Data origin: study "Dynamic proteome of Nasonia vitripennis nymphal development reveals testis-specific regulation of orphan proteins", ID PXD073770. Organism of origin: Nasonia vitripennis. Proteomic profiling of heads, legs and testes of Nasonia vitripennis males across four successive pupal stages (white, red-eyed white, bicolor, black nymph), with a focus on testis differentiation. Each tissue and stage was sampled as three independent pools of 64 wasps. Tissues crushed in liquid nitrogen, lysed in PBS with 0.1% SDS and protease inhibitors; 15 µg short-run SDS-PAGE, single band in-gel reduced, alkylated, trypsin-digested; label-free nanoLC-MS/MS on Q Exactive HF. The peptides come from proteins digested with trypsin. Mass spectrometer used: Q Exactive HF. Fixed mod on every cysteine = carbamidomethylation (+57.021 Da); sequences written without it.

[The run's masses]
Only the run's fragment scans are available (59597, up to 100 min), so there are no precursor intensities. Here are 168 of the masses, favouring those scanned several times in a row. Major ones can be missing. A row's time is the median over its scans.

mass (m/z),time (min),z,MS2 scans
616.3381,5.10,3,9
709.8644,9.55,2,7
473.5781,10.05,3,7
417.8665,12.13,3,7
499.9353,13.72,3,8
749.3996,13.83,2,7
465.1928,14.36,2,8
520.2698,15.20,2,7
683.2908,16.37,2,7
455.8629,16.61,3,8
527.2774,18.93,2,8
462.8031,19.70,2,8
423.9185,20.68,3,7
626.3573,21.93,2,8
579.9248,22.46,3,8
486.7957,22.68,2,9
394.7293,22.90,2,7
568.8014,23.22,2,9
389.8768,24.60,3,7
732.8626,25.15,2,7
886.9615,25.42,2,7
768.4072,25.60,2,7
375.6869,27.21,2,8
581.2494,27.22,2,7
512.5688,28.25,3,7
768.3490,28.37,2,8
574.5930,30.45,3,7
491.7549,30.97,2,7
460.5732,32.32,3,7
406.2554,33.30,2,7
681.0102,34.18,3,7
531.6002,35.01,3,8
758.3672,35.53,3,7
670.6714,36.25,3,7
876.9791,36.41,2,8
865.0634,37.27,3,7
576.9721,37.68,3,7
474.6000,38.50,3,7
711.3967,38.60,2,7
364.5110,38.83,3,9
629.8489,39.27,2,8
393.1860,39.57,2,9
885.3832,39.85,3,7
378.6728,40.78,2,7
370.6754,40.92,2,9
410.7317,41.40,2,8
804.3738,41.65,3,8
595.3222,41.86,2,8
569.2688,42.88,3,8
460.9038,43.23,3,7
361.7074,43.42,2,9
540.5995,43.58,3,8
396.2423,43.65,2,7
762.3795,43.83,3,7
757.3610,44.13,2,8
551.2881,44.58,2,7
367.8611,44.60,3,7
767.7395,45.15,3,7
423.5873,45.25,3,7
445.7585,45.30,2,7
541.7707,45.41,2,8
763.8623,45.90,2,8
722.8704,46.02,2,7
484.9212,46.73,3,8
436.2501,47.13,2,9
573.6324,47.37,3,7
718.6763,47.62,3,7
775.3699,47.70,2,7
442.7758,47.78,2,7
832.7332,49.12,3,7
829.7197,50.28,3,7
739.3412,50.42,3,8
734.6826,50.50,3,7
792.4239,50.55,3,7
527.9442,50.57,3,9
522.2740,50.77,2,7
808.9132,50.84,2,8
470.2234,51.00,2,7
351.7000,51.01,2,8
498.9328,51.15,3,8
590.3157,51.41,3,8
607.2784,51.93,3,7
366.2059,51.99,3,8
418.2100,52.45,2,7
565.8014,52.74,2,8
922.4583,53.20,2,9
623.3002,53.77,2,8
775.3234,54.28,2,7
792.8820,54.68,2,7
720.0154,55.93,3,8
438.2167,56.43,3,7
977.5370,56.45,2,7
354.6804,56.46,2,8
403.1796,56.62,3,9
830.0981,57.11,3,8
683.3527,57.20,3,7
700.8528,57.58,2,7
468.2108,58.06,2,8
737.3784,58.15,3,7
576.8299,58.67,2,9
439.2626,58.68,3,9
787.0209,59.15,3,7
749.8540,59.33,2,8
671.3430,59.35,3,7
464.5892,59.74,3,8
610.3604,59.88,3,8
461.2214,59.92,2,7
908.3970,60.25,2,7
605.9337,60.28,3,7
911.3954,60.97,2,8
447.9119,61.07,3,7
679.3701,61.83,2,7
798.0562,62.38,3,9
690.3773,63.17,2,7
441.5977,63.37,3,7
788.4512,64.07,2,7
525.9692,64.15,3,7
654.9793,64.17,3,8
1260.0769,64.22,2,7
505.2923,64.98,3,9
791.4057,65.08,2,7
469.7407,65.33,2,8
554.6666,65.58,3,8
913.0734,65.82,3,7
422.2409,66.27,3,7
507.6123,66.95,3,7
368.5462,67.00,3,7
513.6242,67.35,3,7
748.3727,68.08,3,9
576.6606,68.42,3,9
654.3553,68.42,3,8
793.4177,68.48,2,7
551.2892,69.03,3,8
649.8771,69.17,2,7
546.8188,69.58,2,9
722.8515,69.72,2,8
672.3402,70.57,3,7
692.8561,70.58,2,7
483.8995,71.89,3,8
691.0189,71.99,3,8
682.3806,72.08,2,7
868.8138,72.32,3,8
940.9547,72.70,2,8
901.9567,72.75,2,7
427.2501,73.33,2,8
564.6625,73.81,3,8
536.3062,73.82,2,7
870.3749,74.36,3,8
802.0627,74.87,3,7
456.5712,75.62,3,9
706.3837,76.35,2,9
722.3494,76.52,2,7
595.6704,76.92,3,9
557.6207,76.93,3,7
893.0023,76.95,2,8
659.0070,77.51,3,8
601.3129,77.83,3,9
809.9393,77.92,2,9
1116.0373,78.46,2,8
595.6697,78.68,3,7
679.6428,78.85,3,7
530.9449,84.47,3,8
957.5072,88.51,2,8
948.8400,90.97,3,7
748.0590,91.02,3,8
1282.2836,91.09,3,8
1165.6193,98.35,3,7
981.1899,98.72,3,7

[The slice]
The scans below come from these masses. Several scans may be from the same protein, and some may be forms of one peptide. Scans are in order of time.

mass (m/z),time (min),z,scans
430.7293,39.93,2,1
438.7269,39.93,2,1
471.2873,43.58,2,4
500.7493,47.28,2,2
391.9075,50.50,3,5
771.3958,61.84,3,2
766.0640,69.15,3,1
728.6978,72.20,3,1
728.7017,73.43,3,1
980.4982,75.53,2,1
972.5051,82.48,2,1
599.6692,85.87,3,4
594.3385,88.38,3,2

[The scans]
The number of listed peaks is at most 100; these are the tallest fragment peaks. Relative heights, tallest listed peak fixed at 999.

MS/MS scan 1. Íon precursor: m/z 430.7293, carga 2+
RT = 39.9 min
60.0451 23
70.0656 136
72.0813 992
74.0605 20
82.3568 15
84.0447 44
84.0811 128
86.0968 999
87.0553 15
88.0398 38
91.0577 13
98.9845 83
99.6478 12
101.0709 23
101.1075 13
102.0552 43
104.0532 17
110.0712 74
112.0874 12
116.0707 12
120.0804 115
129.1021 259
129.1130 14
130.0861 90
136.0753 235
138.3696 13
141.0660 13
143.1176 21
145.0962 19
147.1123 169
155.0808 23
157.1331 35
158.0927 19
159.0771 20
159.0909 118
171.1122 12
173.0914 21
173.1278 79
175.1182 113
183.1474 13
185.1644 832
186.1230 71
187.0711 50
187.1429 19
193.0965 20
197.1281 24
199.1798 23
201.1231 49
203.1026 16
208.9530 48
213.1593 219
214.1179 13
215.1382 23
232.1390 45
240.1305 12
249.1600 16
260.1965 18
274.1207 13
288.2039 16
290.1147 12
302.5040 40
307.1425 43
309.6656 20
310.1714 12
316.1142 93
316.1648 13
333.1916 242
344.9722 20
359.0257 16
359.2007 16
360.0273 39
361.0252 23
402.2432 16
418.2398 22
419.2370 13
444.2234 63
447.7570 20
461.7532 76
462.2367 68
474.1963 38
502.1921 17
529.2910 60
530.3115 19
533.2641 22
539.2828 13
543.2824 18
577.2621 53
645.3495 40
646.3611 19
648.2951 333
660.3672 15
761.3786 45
Marked peaks: y1 at 147.1123, y2 at 333.1916, y3 at 462.2367, y4 at 577.2621, y5 at 648.2951, y6 at 761.3786, b2 at 213.1593, y1-H2O at 129.1021, y1-NH3 at 130.0861, y2-NH3 at 316.1648, y3-H2O at 444.2234, a2 at 185.1644, AD-CO internal at 159.0771, AD internal at 187.0711, ADE internal at 316.1142, ADEW internal at 502.1921, V immonium at 72.0813, E-H2O immonium at 84.0447, K-NH3 immonium at 84.0811, L/I immonium at 86.0968, D immonium at 88.0398, K immonium at 101.1075, E immonium at 102.0552, W immonium at 159.0909
Candidate sequences:
* VLADEWK	confident, 99%

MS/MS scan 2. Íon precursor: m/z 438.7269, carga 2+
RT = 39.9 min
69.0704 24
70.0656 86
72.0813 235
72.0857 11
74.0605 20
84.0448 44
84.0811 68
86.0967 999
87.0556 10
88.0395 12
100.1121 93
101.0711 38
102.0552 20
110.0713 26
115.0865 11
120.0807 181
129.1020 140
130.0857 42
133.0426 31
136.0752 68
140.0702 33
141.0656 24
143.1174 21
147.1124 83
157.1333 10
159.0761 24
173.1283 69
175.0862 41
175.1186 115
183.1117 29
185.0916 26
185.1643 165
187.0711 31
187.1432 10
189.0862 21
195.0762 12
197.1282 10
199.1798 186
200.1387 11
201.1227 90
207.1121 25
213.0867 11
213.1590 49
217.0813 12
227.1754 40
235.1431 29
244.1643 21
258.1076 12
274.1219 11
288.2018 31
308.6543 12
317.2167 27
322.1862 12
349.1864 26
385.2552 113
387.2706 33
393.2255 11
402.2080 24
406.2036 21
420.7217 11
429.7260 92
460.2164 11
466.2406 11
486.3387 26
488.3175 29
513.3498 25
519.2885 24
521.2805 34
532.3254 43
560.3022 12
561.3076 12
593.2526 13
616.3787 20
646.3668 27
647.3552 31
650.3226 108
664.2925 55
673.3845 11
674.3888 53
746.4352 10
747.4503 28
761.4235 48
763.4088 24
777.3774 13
Compared with scan 1, the neutral mass is about 16.00 Da heavier. The peaks in common include scan 1's b2 and y1. Shifted by that mass: scan 1's y2 to 349.1864, y4 to 593.2526, y5 to 664.2925, y6 to 777.3774.
Marked peaks: y1 at 147.1124, y2 at 349.1864, y4 at 593.2526, y5 at 664.2925, y6 at 777.3774, b2 at 213.1590, y1-H2O at 129.1020, y1-NH3 at 130.0857, y3-H2O at 460.2164, a2 at 185.1643, V immonium at 72.0813, E-H2O immonium at 84.0448, K-NH3 immonium at 84.0811, L/I immonium at 86.0967, D immonium at 88.0395, E immonium at 102.0552
Candidate sequences:
* VLADEW(ox)K	likely, 75%
* another sequence or form	unlikely, 25%

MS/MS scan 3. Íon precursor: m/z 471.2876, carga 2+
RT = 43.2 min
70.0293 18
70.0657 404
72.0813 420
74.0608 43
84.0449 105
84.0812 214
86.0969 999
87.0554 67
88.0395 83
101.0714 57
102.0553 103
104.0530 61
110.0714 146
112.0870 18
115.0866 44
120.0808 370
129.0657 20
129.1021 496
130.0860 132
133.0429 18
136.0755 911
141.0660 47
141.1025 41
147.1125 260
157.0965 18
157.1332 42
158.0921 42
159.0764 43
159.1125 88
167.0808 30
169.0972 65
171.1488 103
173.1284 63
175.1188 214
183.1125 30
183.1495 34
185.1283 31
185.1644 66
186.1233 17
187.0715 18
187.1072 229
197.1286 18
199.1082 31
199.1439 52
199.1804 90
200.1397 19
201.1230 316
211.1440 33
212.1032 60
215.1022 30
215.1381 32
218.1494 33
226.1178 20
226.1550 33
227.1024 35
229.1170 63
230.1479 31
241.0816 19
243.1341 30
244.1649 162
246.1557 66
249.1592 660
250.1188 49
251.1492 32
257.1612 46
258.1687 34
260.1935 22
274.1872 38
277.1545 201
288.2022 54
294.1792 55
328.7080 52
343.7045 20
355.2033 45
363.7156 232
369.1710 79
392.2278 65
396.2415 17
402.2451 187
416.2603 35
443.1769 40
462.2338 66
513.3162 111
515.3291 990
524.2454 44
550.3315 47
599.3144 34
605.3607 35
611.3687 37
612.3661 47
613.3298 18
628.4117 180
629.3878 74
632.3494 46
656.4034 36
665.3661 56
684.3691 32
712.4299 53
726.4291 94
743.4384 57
Marked peaks: none
Candidate sequences: not identified

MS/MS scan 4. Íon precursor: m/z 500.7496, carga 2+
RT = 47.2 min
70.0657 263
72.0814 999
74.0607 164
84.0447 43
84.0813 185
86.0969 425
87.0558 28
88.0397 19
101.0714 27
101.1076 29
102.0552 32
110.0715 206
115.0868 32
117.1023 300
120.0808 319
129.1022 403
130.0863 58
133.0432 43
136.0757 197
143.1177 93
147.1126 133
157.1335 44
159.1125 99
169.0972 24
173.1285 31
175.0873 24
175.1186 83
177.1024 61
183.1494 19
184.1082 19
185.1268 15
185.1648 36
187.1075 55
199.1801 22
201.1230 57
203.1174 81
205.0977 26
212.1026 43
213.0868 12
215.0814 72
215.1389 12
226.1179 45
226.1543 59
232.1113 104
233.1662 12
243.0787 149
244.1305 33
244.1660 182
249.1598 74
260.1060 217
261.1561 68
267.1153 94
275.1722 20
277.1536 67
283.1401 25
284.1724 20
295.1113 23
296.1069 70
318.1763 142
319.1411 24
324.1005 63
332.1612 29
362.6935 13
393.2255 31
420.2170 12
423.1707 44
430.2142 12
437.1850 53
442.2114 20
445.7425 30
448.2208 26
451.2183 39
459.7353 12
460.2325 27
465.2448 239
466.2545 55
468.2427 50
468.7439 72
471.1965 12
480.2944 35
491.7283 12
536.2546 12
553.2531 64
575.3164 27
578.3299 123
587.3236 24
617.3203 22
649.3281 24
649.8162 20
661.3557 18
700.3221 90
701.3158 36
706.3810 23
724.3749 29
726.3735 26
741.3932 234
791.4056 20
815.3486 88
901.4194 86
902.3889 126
Marked peaks: y1 at 147.1126, y2 at 261.1561, y3 at 318.1763, y4 at 465.2448, y5 at 578.3299, y6 at 741.3932, y7 at 901.4194, y7^2 at 451.2183, b2 at 260.1060, b3 at 423.1707, b4 at 536.2546, y1-H2O at 129.1022, y1-NH3 at 130.0863, y2-NH3 at 244.1305, y4-NH3 at 448.2208, y6-NH3 at 724.3749, a2 at 232.1113, FG-CO internal at 177.1024, FG internal at 205.0977, YI-CO internal at 249.1598, YI internal at 277.1536, CY-CO internal at 296.1069, FGN internal at 319.1411, CY internal at 324.1005, CYI internal at 437.1850, V immonium at 72.0814, K-NH3 immonium at 84.0813, L/I immonium at 86.0969, N immonium at 87.0558, K immonium at 101.1076, F immonium at 120.0808, C(cam) immonium at 133.0432, Y immonium at 136.0757
Candidate sequences:
* VCYIFGNK	confident, 99%
Further peaks fit a co-eluting peptide: VSDFCFAR, charge 2, m/z 501.23; its peaks: y1 at 175.1186, b2 at 187.1075, y3 at 393.2255, y4 at 553.2531, y5 at 700.3221, y6 at 815.3486, y7 at 902.3889

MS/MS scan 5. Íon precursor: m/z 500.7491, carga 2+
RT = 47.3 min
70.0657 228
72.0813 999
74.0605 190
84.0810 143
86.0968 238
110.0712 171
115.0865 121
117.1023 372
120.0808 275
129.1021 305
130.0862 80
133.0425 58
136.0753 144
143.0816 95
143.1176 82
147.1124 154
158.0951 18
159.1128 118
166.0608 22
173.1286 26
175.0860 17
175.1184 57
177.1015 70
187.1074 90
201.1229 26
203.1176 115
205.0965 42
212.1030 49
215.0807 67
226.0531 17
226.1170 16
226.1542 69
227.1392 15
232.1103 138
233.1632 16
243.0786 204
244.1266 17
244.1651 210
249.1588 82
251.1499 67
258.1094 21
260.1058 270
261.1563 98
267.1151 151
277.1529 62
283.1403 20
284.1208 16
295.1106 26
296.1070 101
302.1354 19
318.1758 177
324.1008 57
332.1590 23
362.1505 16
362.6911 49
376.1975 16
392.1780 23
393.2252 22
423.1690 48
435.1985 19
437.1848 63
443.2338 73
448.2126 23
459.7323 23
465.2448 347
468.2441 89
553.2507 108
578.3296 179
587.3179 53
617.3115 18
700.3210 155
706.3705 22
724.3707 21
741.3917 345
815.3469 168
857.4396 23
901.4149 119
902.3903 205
The same precursor as scan 4 and at about the same time. Shared peaks include that scan's b3, y1, y2, y3, y4, y5, y6 and y7.
Marked peaks: y1 at 147.1124, y2 at 261.1563, y3 at 318.1758, y4 at 465.2448, y5 at 578.3296, y6 at 741.3917, y7 at 901.4149, b2 at 260.1058, b3 at 423.1690, y1-H2O at 129.1021, y1-NH3 at 130.0862, y2-NH3 at 244.1266, y6-NH3 at 724.3707, a2 at 232.1103, FG-CO internal at 177.1015, FG internal at 205.0965, YI-CO internal at 249.1588, YI internal at 277.1529, CY-CO internal at 296.1070, CY internal at 324.1008, CYI internal at 437.1848, V immonium at 72.0813, K-NH3 immonium at 84.0810, L/I immonium at 86.0968, F immonium at 120.0808, C(cam) immonium at 133.0425, Y immonium at 136.0753
Candidate sequences:
* VCYIFGNK	confident, 99%
Further peaks fit a co-eluting peptide: VSDFCFAR, charge 2, m/z 501.23; its peaks: y1 at 175.1184, b2 at 187.1074, b3 at 302.1354, y3 at 393.2252, y4 at 553.2507, y5 at 700.3210, y6 at 815.3469

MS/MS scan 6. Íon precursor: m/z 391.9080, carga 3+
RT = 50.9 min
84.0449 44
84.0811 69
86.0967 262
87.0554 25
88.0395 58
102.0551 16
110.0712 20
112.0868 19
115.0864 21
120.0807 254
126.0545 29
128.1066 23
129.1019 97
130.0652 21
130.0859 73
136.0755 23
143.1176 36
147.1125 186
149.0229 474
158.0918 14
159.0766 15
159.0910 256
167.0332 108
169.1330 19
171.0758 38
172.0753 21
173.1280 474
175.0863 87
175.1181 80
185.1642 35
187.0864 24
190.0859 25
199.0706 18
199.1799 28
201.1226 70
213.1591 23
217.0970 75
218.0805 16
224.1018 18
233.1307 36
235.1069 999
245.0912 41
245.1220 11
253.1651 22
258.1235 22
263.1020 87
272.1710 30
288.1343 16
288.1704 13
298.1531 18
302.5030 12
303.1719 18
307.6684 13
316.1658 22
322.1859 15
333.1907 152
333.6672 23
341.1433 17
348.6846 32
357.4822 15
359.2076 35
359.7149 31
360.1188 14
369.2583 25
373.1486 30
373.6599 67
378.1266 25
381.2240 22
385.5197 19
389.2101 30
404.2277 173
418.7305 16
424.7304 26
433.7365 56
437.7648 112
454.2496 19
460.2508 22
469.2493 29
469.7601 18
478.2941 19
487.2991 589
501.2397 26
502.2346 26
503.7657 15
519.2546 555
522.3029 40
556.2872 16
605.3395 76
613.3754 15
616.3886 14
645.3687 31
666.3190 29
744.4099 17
Marked peaks: y1 at 175.1181, y5 at 605.3395, y5^2 at 303.1719, y6^2 at 381.2240, y7^2 at 437.7648, y8^2 at 487.2991, b2 at 201.1226, y1-NH3 at 158.0918, y2-NH3 at 245.1220, y6-NH3 at 744.4099, y8-H2O^2 at 478.2941, a2 at 173.1280, VLR internal at 369.2583, L/I immonium at 86.0967, R-NH3 immonium at 112.0868, F immonium at 120.0807
Candidate sequences:
* SIVLRPFVSR	confident, 99%

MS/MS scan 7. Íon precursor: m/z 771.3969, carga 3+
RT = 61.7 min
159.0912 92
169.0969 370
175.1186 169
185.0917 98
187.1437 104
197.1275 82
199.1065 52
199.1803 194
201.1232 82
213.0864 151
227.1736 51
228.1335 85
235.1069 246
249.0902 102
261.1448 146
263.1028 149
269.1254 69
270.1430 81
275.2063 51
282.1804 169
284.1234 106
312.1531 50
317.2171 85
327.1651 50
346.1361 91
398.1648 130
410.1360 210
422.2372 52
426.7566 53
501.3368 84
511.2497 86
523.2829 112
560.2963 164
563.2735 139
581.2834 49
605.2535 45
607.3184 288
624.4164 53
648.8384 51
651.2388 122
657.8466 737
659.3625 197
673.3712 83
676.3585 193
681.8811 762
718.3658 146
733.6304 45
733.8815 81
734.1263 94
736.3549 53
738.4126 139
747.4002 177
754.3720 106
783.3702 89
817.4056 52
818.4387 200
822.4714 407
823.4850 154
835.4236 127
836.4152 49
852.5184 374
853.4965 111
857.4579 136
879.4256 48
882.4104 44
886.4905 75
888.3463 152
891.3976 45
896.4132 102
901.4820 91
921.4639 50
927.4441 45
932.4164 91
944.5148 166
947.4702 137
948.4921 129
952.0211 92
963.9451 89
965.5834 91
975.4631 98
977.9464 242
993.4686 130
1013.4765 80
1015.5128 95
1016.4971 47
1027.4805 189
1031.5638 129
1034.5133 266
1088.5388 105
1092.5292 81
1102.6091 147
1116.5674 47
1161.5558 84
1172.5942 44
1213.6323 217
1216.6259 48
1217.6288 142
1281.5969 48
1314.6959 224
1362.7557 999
Marked peaks: y2 at 275.2063, y5 at 624.4164, y7 at 852.5184, y7^2 at 426.7566, y8 at 965.5834, y12 at 1362.7557, y12^2 at 681.8811, y13^2 at 738.4126, y15^2 at 822.4714, y18^2 at 952.0211, b2 at 263.1028, b3 at 410.1360, y12-NH3^2 at 673.3712, b3-CH4SO at 346.1361, b6-CH4SO at 605.2535, b6-H2O at 651.2388, b9-H2O at 932.4164, a2 at 235.1069, PGN internal at 269.1254, TPA internal at 270.1430, PAI internal at 282.1804, GTPA internal at 327.1651, PGNE internal at 398.1648, PGNEL internal at 511.2497
Candidate sequences:
* DFM(ox)TGTPAIPGNELPMHVIKK	probable, 90%

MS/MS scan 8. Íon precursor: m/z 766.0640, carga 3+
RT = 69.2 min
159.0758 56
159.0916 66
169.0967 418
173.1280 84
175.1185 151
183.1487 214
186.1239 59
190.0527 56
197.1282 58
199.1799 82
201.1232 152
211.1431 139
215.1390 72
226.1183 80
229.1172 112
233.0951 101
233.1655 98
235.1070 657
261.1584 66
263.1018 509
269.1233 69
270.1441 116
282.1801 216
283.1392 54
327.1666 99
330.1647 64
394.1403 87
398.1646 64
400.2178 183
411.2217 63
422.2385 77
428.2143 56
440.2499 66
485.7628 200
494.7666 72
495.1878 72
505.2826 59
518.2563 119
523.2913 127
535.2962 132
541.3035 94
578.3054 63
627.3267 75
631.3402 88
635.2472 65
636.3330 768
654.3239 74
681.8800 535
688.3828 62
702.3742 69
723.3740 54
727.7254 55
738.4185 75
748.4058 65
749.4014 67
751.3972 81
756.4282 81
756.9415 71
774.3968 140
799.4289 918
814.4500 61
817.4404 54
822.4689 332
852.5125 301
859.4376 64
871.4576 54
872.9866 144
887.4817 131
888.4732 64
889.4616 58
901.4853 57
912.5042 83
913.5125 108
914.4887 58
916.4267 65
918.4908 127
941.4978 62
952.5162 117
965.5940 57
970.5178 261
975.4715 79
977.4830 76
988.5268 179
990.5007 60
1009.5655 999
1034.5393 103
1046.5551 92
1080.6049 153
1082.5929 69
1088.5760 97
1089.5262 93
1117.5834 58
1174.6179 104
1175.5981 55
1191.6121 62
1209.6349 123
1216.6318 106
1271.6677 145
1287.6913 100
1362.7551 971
Compared with scan 7, the neutral mass is about 16.00 Da lighter. The peaks in common include that scan's b2, y7, y8, y12, y12^2, y13^2 and y15^2. Shifted by that mass: that scan's b3 to 394.1403.
Marked peaks: y7 at 852.5125, y8 at 965.5940, y12 at 1362.7551, y12^2 at 681.8800, y13^2 at 738.4185, y15^2 at 822.4689, y16^2 at 872.9866, y17^2 at 901.4853, y20^3 at 727.7254, b2 at 263.1018, b3 at 394.1403, b4 at 495.1878, b6-H2O at 635.2472, b9-H2O at 916.4267, a2 at 235.1070, PGN internal at 269.1233, TPA internal at 270.1441, PAI internal at 282.1801, GTPA internal at 327.1666, PGNE internal at 398.1646
Candidate sequences:
* DFMTGTPAIPGNELPMHVIKK	probable, 90%
Further peaks fit a co-eluting peptide: SSLSKDGVLTVEAPLPALGQGEK, charge 3, m/z 766.09; its peaks: y5 at 518.2563, y6 at 631.3402, y7 at 702.3742, b8 at 774.3968, y8 at 799.4289, b9 at 887.4817, b10 at 988.5268, y10 at 1009.5655, y11 at 1080.6049, b12 at 1216.6318

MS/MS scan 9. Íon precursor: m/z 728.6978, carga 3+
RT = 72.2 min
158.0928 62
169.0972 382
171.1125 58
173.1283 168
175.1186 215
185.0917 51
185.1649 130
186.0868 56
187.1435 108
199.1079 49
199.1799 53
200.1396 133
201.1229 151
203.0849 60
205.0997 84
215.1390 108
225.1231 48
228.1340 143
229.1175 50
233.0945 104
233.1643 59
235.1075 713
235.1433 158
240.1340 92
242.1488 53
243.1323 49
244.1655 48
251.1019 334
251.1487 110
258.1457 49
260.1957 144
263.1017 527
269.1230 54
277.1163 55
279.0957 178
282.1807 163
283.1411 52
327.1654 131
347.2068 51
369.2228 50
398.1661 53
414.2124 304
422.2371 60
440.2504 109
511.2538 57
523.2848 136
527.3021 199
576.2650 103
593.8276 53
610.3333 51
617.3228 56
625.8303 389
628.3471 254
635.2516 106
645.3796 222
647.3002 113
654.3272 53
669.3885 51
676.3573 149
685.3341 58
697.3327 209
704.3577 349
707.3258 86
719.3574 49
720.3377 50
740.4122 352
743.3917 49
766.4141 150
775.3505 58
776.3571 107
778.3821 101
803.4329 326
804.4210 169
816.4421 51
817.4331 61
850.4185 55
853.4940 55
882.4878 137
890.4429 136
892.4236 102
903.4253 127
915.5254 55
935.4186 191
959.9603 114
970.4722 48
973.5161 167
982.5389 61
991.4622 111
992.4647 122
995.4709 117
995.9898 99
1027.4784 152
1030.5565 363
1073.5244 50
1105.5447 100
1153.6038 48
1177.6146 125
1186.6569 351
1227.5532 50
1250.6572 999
Relative to scan 8, this peptide measures about 112.10 Da lighter. Shared peaks include that scan's b2. Shifted by that mass, divided by the ion's charge: that scan's y7 to 740.4122 (y6 here), y8 to 853.4940 (y7 here), y12 to 1250.6572 (y11 here), y12^2 to 625.8303 (y11^2 here), y15^2 to 766.4141 (y14^2 here).
Marked peaks: y2 at 260.1957, y6 at 740.4122, y7 at 853.4940, y8 at 982.5389, y10 at 1153.6038, y11 at 1250.6572, y11^2 at 625.8303, y14^2 at 766.4141, b2 at 263.1017, y11-CH4SO at 1186.6569, y11-CH4SO^2 at 593.8276, y11-NH3^2 at 617.3228, b6-H2O at 635.2516, a2 at 235.1075, PGN internal at 269.1230, PAI internal at 282.1807, GTPA internal at 327.1654, PGNE internal at 398.1661, PGNEL internal at 511.2538
Candidate sequences:
* DFMTGTPAIPGNELPM(ox)HVIK	probable, 90%

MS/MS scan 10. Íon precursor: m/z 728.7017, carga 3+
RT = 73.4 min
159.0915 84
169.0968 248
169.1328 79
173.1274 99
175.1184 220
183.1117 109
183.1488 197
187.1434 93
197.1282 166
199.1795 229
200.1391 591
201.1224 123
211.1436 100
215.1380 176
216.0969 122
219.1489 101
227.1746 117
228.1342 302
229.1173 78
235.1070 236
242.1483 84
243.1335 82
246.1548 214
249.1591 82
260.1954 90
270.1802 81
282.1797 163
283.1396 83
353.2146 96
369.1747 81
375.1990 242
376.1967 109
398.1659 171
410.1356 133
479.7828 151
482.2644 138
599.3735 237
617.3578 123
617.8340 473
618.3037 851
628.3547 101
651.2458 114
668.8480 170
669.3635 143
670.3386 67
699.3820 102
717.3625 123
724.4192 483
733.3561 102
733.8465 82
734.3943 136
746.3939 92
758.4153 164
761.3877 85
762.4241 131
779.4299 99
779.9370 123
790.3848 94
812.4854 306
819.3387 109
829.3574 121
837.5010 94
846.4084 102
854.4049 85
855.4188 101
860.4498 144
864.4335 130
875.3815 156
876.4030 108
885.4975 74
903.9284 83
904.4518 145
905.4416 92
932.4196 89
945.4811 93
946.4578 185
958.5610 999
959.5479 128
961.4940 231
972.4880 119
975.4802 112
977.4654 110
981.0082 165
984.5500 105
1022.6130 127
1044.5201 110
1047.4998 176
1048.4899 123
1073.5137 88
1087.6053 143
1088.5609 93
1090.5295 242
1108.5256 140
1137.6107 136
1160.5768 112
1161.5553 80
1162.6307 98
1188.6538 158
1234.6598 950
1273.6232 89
Against scan 7, the neutral mass is about 128.09 Da lighter. Shared peaks include scan 7's b3. Shifted by that mass, divided by the ion's charge: scan 7's y7 to 724.4192 (y6 here), y8 to 837.5010 (y7 here), y12 to 1234.6598 (y11 here), y12^2 to 617.8340 (y11^2 here), y15^2 to 758.4153 (y14^2 here).
Marked peaks: y2 at 260.1954, y6 at 724.4192, y7 at 837.5010, y10 at 1137.6107, y11 at 1234.6598, y11^2 at 617.8340, y14^2 at 758.4153, y18^2 at 961.4940, b3 at 410.1356, b10 at 1047.4998, b6-H2O at 651.2458, b8-H2O at 819.3387, b9-H2O at 932.4196, a2 at 235.1070, PAI internal at 282.1797, PGNE internal at 398.1659
Candidate sequences:
* DFM(ox)TGTPAIPGNELPMHVIK	probable, 90%
Further peaks fit a co-eluting peptide: GVLTEPVYPEIIK, charge 2, m/z 729.42; its peaks: b3 at 270.1802, y5 at 599.3735, y8 at 958.5610, y9 at 1087.6053, y10 at 1188.6538

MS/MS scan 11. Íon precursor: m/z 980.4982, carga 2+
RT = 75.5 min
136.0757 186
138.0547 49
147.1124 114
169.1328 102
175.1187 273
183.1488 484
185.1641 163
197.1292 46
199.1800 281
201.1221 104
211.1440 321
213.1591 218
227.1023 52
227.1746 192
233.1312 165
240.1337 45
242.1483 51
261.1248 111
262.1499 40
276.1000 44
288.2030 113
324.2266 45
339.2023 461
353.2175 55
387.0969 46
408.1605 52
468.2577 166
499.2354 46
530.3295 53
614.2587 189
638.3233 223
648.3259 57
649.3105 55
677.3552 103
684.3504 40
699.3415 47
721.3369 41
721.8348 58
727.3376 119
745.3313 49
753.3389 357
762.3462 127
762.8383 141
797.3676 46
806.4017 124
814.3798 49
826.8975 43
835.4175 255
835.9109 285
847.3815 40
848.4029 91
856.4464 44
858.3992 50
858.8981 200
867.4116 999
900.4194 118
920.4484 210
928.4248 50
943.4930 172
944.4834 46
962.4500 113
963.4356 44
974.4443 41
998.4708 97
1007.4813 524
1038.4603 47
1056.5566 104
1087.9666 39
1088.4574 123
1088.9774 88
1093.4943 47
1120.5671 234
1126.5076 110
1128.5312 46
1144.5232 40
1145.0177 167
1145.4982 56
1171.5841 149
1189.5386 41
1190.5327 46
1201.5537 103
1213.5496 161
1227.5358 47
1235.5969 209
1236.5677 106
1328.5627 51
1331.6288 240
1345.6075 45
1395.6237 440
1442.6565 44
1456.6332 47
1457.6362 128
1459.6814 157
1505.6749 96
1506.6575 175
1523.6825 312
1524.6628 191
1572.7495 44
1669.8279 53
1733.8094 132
Marked peaks: y1 at 175.1187, y2 at 288.2030, y4 at 530.3295, y6 at 806.4017, y7 at 920.4484, y8 at 1007.4813, y9 at 1120.5671, y10 at 1235.5969, y11 at 1395.6237, y12 at 1523.6825, y12^2 at 762.3462, y14 at 1733.8094, y14^2 at 867.4116, b2 at 227.1746, b3 at 324.2266, y7-CH4SO at 856.4464, y11-CH4SO at 1331.6288, y12-CH4SO at 1459.6814, y12-H2O at 1505.6749, y12-NH3 at 1506.6575, y12-H2O^2 at 753.3389, y14-CH4SO at 1669.8279, y14-CH4SO^2 at 835.4175, y14-H2O^2 at 858.3992, y14-NH3^2 at 858.8981, a2 at 199.1800, PIQ internal at 339.2023, PIQC internal at 499.2354, PIQCD internal at 614.2587
Candidate sequences:
* LIPIQCDLSNEM(ox)EIIR	confident, 99%

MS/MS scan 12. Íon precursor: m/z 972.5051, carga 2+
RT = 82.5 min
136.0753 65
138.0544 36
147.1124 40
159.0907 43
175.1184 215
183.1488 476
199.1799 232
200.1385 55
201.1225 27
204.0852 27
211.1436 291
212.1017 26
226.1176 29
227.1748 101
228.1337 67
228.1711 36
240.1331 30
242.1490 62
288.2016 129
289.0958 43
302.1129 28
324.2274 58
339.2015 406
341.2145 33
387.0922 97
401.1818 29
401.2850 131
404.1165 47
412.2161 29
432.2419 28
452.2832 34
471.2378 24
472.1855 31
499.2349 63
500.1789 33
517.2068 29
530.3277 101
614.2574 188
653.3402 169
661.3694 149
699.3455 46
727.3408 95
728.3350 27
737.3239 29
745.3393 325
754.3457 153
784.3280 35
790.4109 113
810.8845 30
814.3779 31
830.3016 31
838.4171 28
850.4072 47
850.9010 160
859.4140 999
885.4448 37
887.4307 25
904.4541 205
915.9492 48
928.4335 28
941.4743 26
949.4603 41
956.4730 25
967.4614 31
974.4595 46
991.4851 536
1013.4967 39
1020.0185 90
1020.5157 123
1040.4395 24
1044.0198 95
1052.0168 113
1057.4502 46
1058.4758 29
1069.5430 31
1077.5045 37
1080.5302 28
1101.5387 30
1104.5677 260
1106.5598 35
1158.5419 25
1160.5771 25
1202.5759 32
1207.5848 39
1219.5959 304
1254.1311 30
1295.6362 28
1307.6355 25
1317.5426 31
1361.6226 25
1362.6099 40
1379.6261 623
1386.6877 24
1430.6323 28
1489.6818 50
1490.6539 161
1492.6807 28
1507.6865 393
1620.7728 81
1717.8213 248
Against scan 11, this peptide measures about 15.99 Da lighter. Shared peaks include that scan's b2, b3, y1, y2 and y4. Moved by the same mass: that scan's y6 to 790.4109, y7 to 904.4541, y8 to 991.4851, y9 to 1104.5677, y10 to 1219.5959.
Marked peaks: y1 at 175.1184, y2 at 288.2016, y3 at 401.2850, y4 at 530.3277, y5 at 661.3694, y6 at 790.4109, y7 at 904.4541, y8 at 991.4851, y9 at 1104.5677, y10 at 1219.5959, y11 at 1379.6261, y12 at 1507.6865, y12^2 at 754.3457, y13 at 1620.7728, y13^2 at 810.8845, y14 at 1717.8213, y14^2 at 859.4140, y15^2 at 915.9492, b2 at 227.1748, b3 at 324.2274, y7-NH3 at 887.4307, y8-NH3 at 974.4595, y10-NH3 at 1202.5759, y11-H2O at 1361.6226, y11-NH3 at 1362.6099, y12-H2O at 1489.6818, y12-NH3 at 1490.6539, y12-H2O^2 at 745.3393, y14-H2O^2 at 850.4072, y14-NH3^2 at 850.9010, a2 at 199.1799, IP-CO internal at 183.1488, LS internal at 201.1225, IP internal at 211.1436, IQ internal at 242.1490, QC internal at 289.0958, PIQ internal at 339.2015, IPIQ internal at 452.2832, PIQC internal at 499.2349, IQCD internal at 517.2068, PIQCD internal at 614.2574, PIQCDL internal at 727.3408
Candidate sequences:
* LIPIQCDLSNEMEIIR	confident, 99%

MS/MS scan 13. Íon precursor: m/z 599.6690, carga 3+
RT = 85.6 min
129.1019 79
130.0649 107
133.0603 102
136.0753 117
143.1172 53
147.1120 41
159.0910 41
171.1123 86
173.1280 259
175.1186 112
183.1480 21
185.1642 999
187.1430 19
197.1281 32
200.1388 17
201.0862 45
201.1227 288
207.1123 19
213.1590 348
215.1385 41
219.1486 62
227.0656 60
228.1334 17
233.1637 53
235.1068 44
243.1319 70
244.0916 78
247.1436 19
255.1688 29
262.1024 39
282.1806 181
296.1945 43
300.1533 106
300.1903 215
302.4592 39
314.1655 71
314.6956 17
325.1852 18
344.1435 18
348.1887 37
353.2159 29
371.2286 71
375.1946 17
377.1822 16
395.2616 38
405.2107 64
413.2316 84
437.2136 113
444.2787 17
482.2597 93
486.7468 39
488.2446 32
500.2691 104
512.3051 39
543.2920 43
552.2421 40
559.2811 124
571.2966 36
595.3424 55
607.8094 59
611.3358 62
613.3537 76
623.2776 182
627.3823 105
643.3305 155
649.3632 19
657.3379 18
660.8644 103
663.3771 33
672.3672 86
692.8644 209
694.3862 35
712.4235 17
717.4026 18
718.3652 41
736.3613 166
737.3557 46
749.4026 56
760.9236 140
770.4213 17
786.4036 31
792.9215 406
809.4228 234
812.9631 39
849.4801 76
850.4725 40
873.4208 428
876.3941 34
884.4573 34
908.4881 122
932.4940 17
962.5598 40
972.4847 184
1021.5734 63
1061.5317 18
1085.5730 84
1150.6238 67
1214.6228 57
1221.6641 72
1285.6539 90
Marked peaks: y1 at 175.1186, y3 at 405.2107, y4 at 552.2421, y5 at 623.2776, y6 at 736.3613, y7 at 873.4208, y7^2 at 437.2136, y8 at 972.4847, y8^2 at 486.7468, y9 at 1085.5730, y9^2 at 543.2920, y10 at 1214.6228, y10^2 at 607.8094, y11 at 1285.6539, y11^2 at 643.3305, y12^2 at 692.8644, y13^2 at 749.4026, y14^2 at 792.9215, b2 at 213.1590, b3 at 300.1903, b7 at 712.4235, y4-CH4SO at 488.2446, y5-CH4SO at 559.2811, y6-CH4SO at 672.3672, y7-CH4SO at 809.4228, y8-CH4SO at 908.4881, y9-CH4SO at 1021.5734, y10-CH4SO at 1150.6238, y12-CH4SO^2 at 660.8644, y13-CH4SO^2 at 717.4026, y14-CH4SO^2 at 760.9236, b3-H2O at 282.1806, b4-H2O at 395.2616, a2 at 185.1642, VA-CO internal at 143.1172, VA internal at 171.1123, IS-CO internal at 173.1280, AE internal at 201.0862, IS internal at 201.1227, EL-CO internal at 215.1385, EL internal at 243.1319, VAE internal at 300.1533, SIVA internal at 371.2286
Candidate sequences:
* VISIVAELVHIAM(ox)TER	confident, 99%

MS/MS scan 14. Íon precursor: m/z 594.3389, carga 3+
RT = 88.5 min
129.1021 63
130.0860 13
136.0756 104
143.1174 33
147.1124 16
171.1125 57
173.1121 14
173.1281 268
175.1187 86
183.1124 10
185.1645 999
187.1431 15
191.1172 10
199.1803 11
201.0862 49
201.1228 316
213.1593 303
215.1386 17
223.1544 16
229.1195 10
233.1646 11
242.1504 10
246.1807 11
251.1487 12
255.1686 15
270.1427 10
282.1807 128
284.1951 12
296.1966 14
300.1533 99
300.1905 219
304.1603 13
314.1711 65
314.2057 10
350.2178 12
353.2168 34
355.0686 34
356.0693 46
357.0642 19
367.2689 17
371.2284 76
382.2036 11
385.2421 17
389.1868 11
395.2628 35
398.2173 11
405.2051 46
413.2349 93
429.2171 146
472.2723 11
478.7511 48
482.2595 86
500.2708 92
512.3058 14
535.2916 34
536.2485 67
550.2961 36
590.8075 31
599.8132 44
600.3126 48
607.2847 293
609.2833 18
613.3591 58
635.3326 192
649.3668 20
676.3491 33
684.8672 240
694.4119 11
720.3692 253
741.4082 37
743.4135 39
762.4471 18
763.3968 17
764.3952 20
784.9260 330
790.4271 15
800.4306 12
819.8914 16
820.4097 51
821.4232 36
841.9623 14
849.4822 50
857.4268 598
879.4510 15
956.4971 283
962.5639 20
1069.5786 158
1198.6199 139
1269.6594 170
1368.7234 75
Relative to scan 13, this peptide measures about 15.99 Da lighter. Shared peaks include scan 13's b2, b3, y1 and y3. Moved by the same mass, divided by the ion's charge: that scan's y4 to 536.2485, y5 to 607.2847, y6 to 720.3692, y7 to 857.4268, y7^2 to 429.2171.
Marked peaks: y1 at 175.1187, y2 at 304.1603, y3 at 405.2051, y4 at 536.2485, y5 at 607.2847, y6 at 720.3692, y7 at 857.4268, y7^2 at 429.2171, y8 at 956.4971, y8^2 at 478.7511, y9 at 1069.5786, y9^2 at 535.2916, y10 at 1198.6199, y10^2 at 599.8132, y11 at 1269.6594, y11^2 at 635.3326, y12 at 1368.7234, y12^2 at 684.8672, y13^2 at 741.4082, y14^2 at 784.9260, b2 at 213.1593, b3 at 300.1905, y10-H2O^2 at 590.8075, y12-NH3^2 at 676.3491, b3-H2O at 282.1807, b4-H2O at 395.2628, b7-H2O at 694.4119, a2 at 185.1645, VA-CO internal at 143.1174, VA internal at 171.1125, IS-CO internal at 173.1281, IS-H2O internal at 183.1124, AE internal at 201.0862, IS internal at 201.1228, HI-CO internal at 223.1544, HI internal at 251.1487, IVA internal at 284.1951, ISI-H2O internal at 296.1966, VAE internal at 300.1533, AEL internal at 314.1711, ISI internal at 314.2057, LVH internal at 350.2178, SIVA internal at 371.2284, IVAE internal at 413.2349, y10^2 M+1 at 600.3126
Candidate sequences:
* VISIVAELVHIAMTER	confident, 99%

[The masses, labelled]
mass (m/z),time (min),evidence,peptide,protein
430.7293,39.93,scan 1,VLADEWK,Uncharacterized protein (A0A7M6W5T7)
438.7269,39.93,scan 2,VLADEW(ox)K (uncertain),"Uncharacterized protein (A0A7M6W5T7), if the peptide is right"
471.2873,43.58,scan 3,no label,-
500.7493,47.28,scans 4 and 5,VCYIFGNK,GMP synthase (glutamine-hydrolyzing) (A0A7M7QSJ6)
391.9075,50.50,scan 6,SIVLRPFVSR,GMP synthase (glutamine-hydrolyzing) (A0A7M7QSJ6)
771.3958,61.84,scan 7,DFM(ox)TGTPAIPGNELPMHVIKK,GMP synthase (glutamine-hydrolyzing) (A0A7M7QSJ6)
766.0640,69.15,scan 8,DFMTGTPAIPGNELPMHVIKK,GMP synthase (glutamine-hydrolyzing) (A0A7M7QSJ6)
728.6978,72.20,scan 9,DFMTGTPAIPGNELPM(ox)HVIK,GMP synthase (glutamine-hydrolyzing) (A0A7M7QSJ6)
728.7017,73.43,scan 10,DFM(ox)TGTPAIPGNELPMHVIK,GMP synthase (glutamine-hydrolyzing) (A0A7M7QSJ6)
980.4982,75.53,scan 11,LIPIQCDLSNEM(ox)EIIR,Uncharacterized protein (A0A7M6W5T7)
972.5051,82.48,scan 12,LIPIQCDLSNEMEIIR,Uncharacterized protein (A0A7M6W5T7)
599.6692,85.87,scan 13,VISIVAELVHIAM(ox)TER,Uncharacterized protein (A0A7M6W5T7)
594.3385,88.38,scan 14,VISIVAELVHIAMTER,Uncharacterized protein (A0A7M6W5T7)

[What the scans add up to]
- Scans 1, 11, 12, 13 and 14: 3 peptides of Uncharacterized protein (100121819, A0A7M6W5T7). These scans cover residues 45-51, 57-72 and 188-203 of its 247 residues. Scan 2 may belong here too.
- Scans 4, 5, 6, 7, 8, 9 and 10: 4 peptides of GMP synthase (glutamine-hydrolyzing) (A0A7M7QSJ6). These scans cover residues 601-608 and 675-705 of its 734 residues.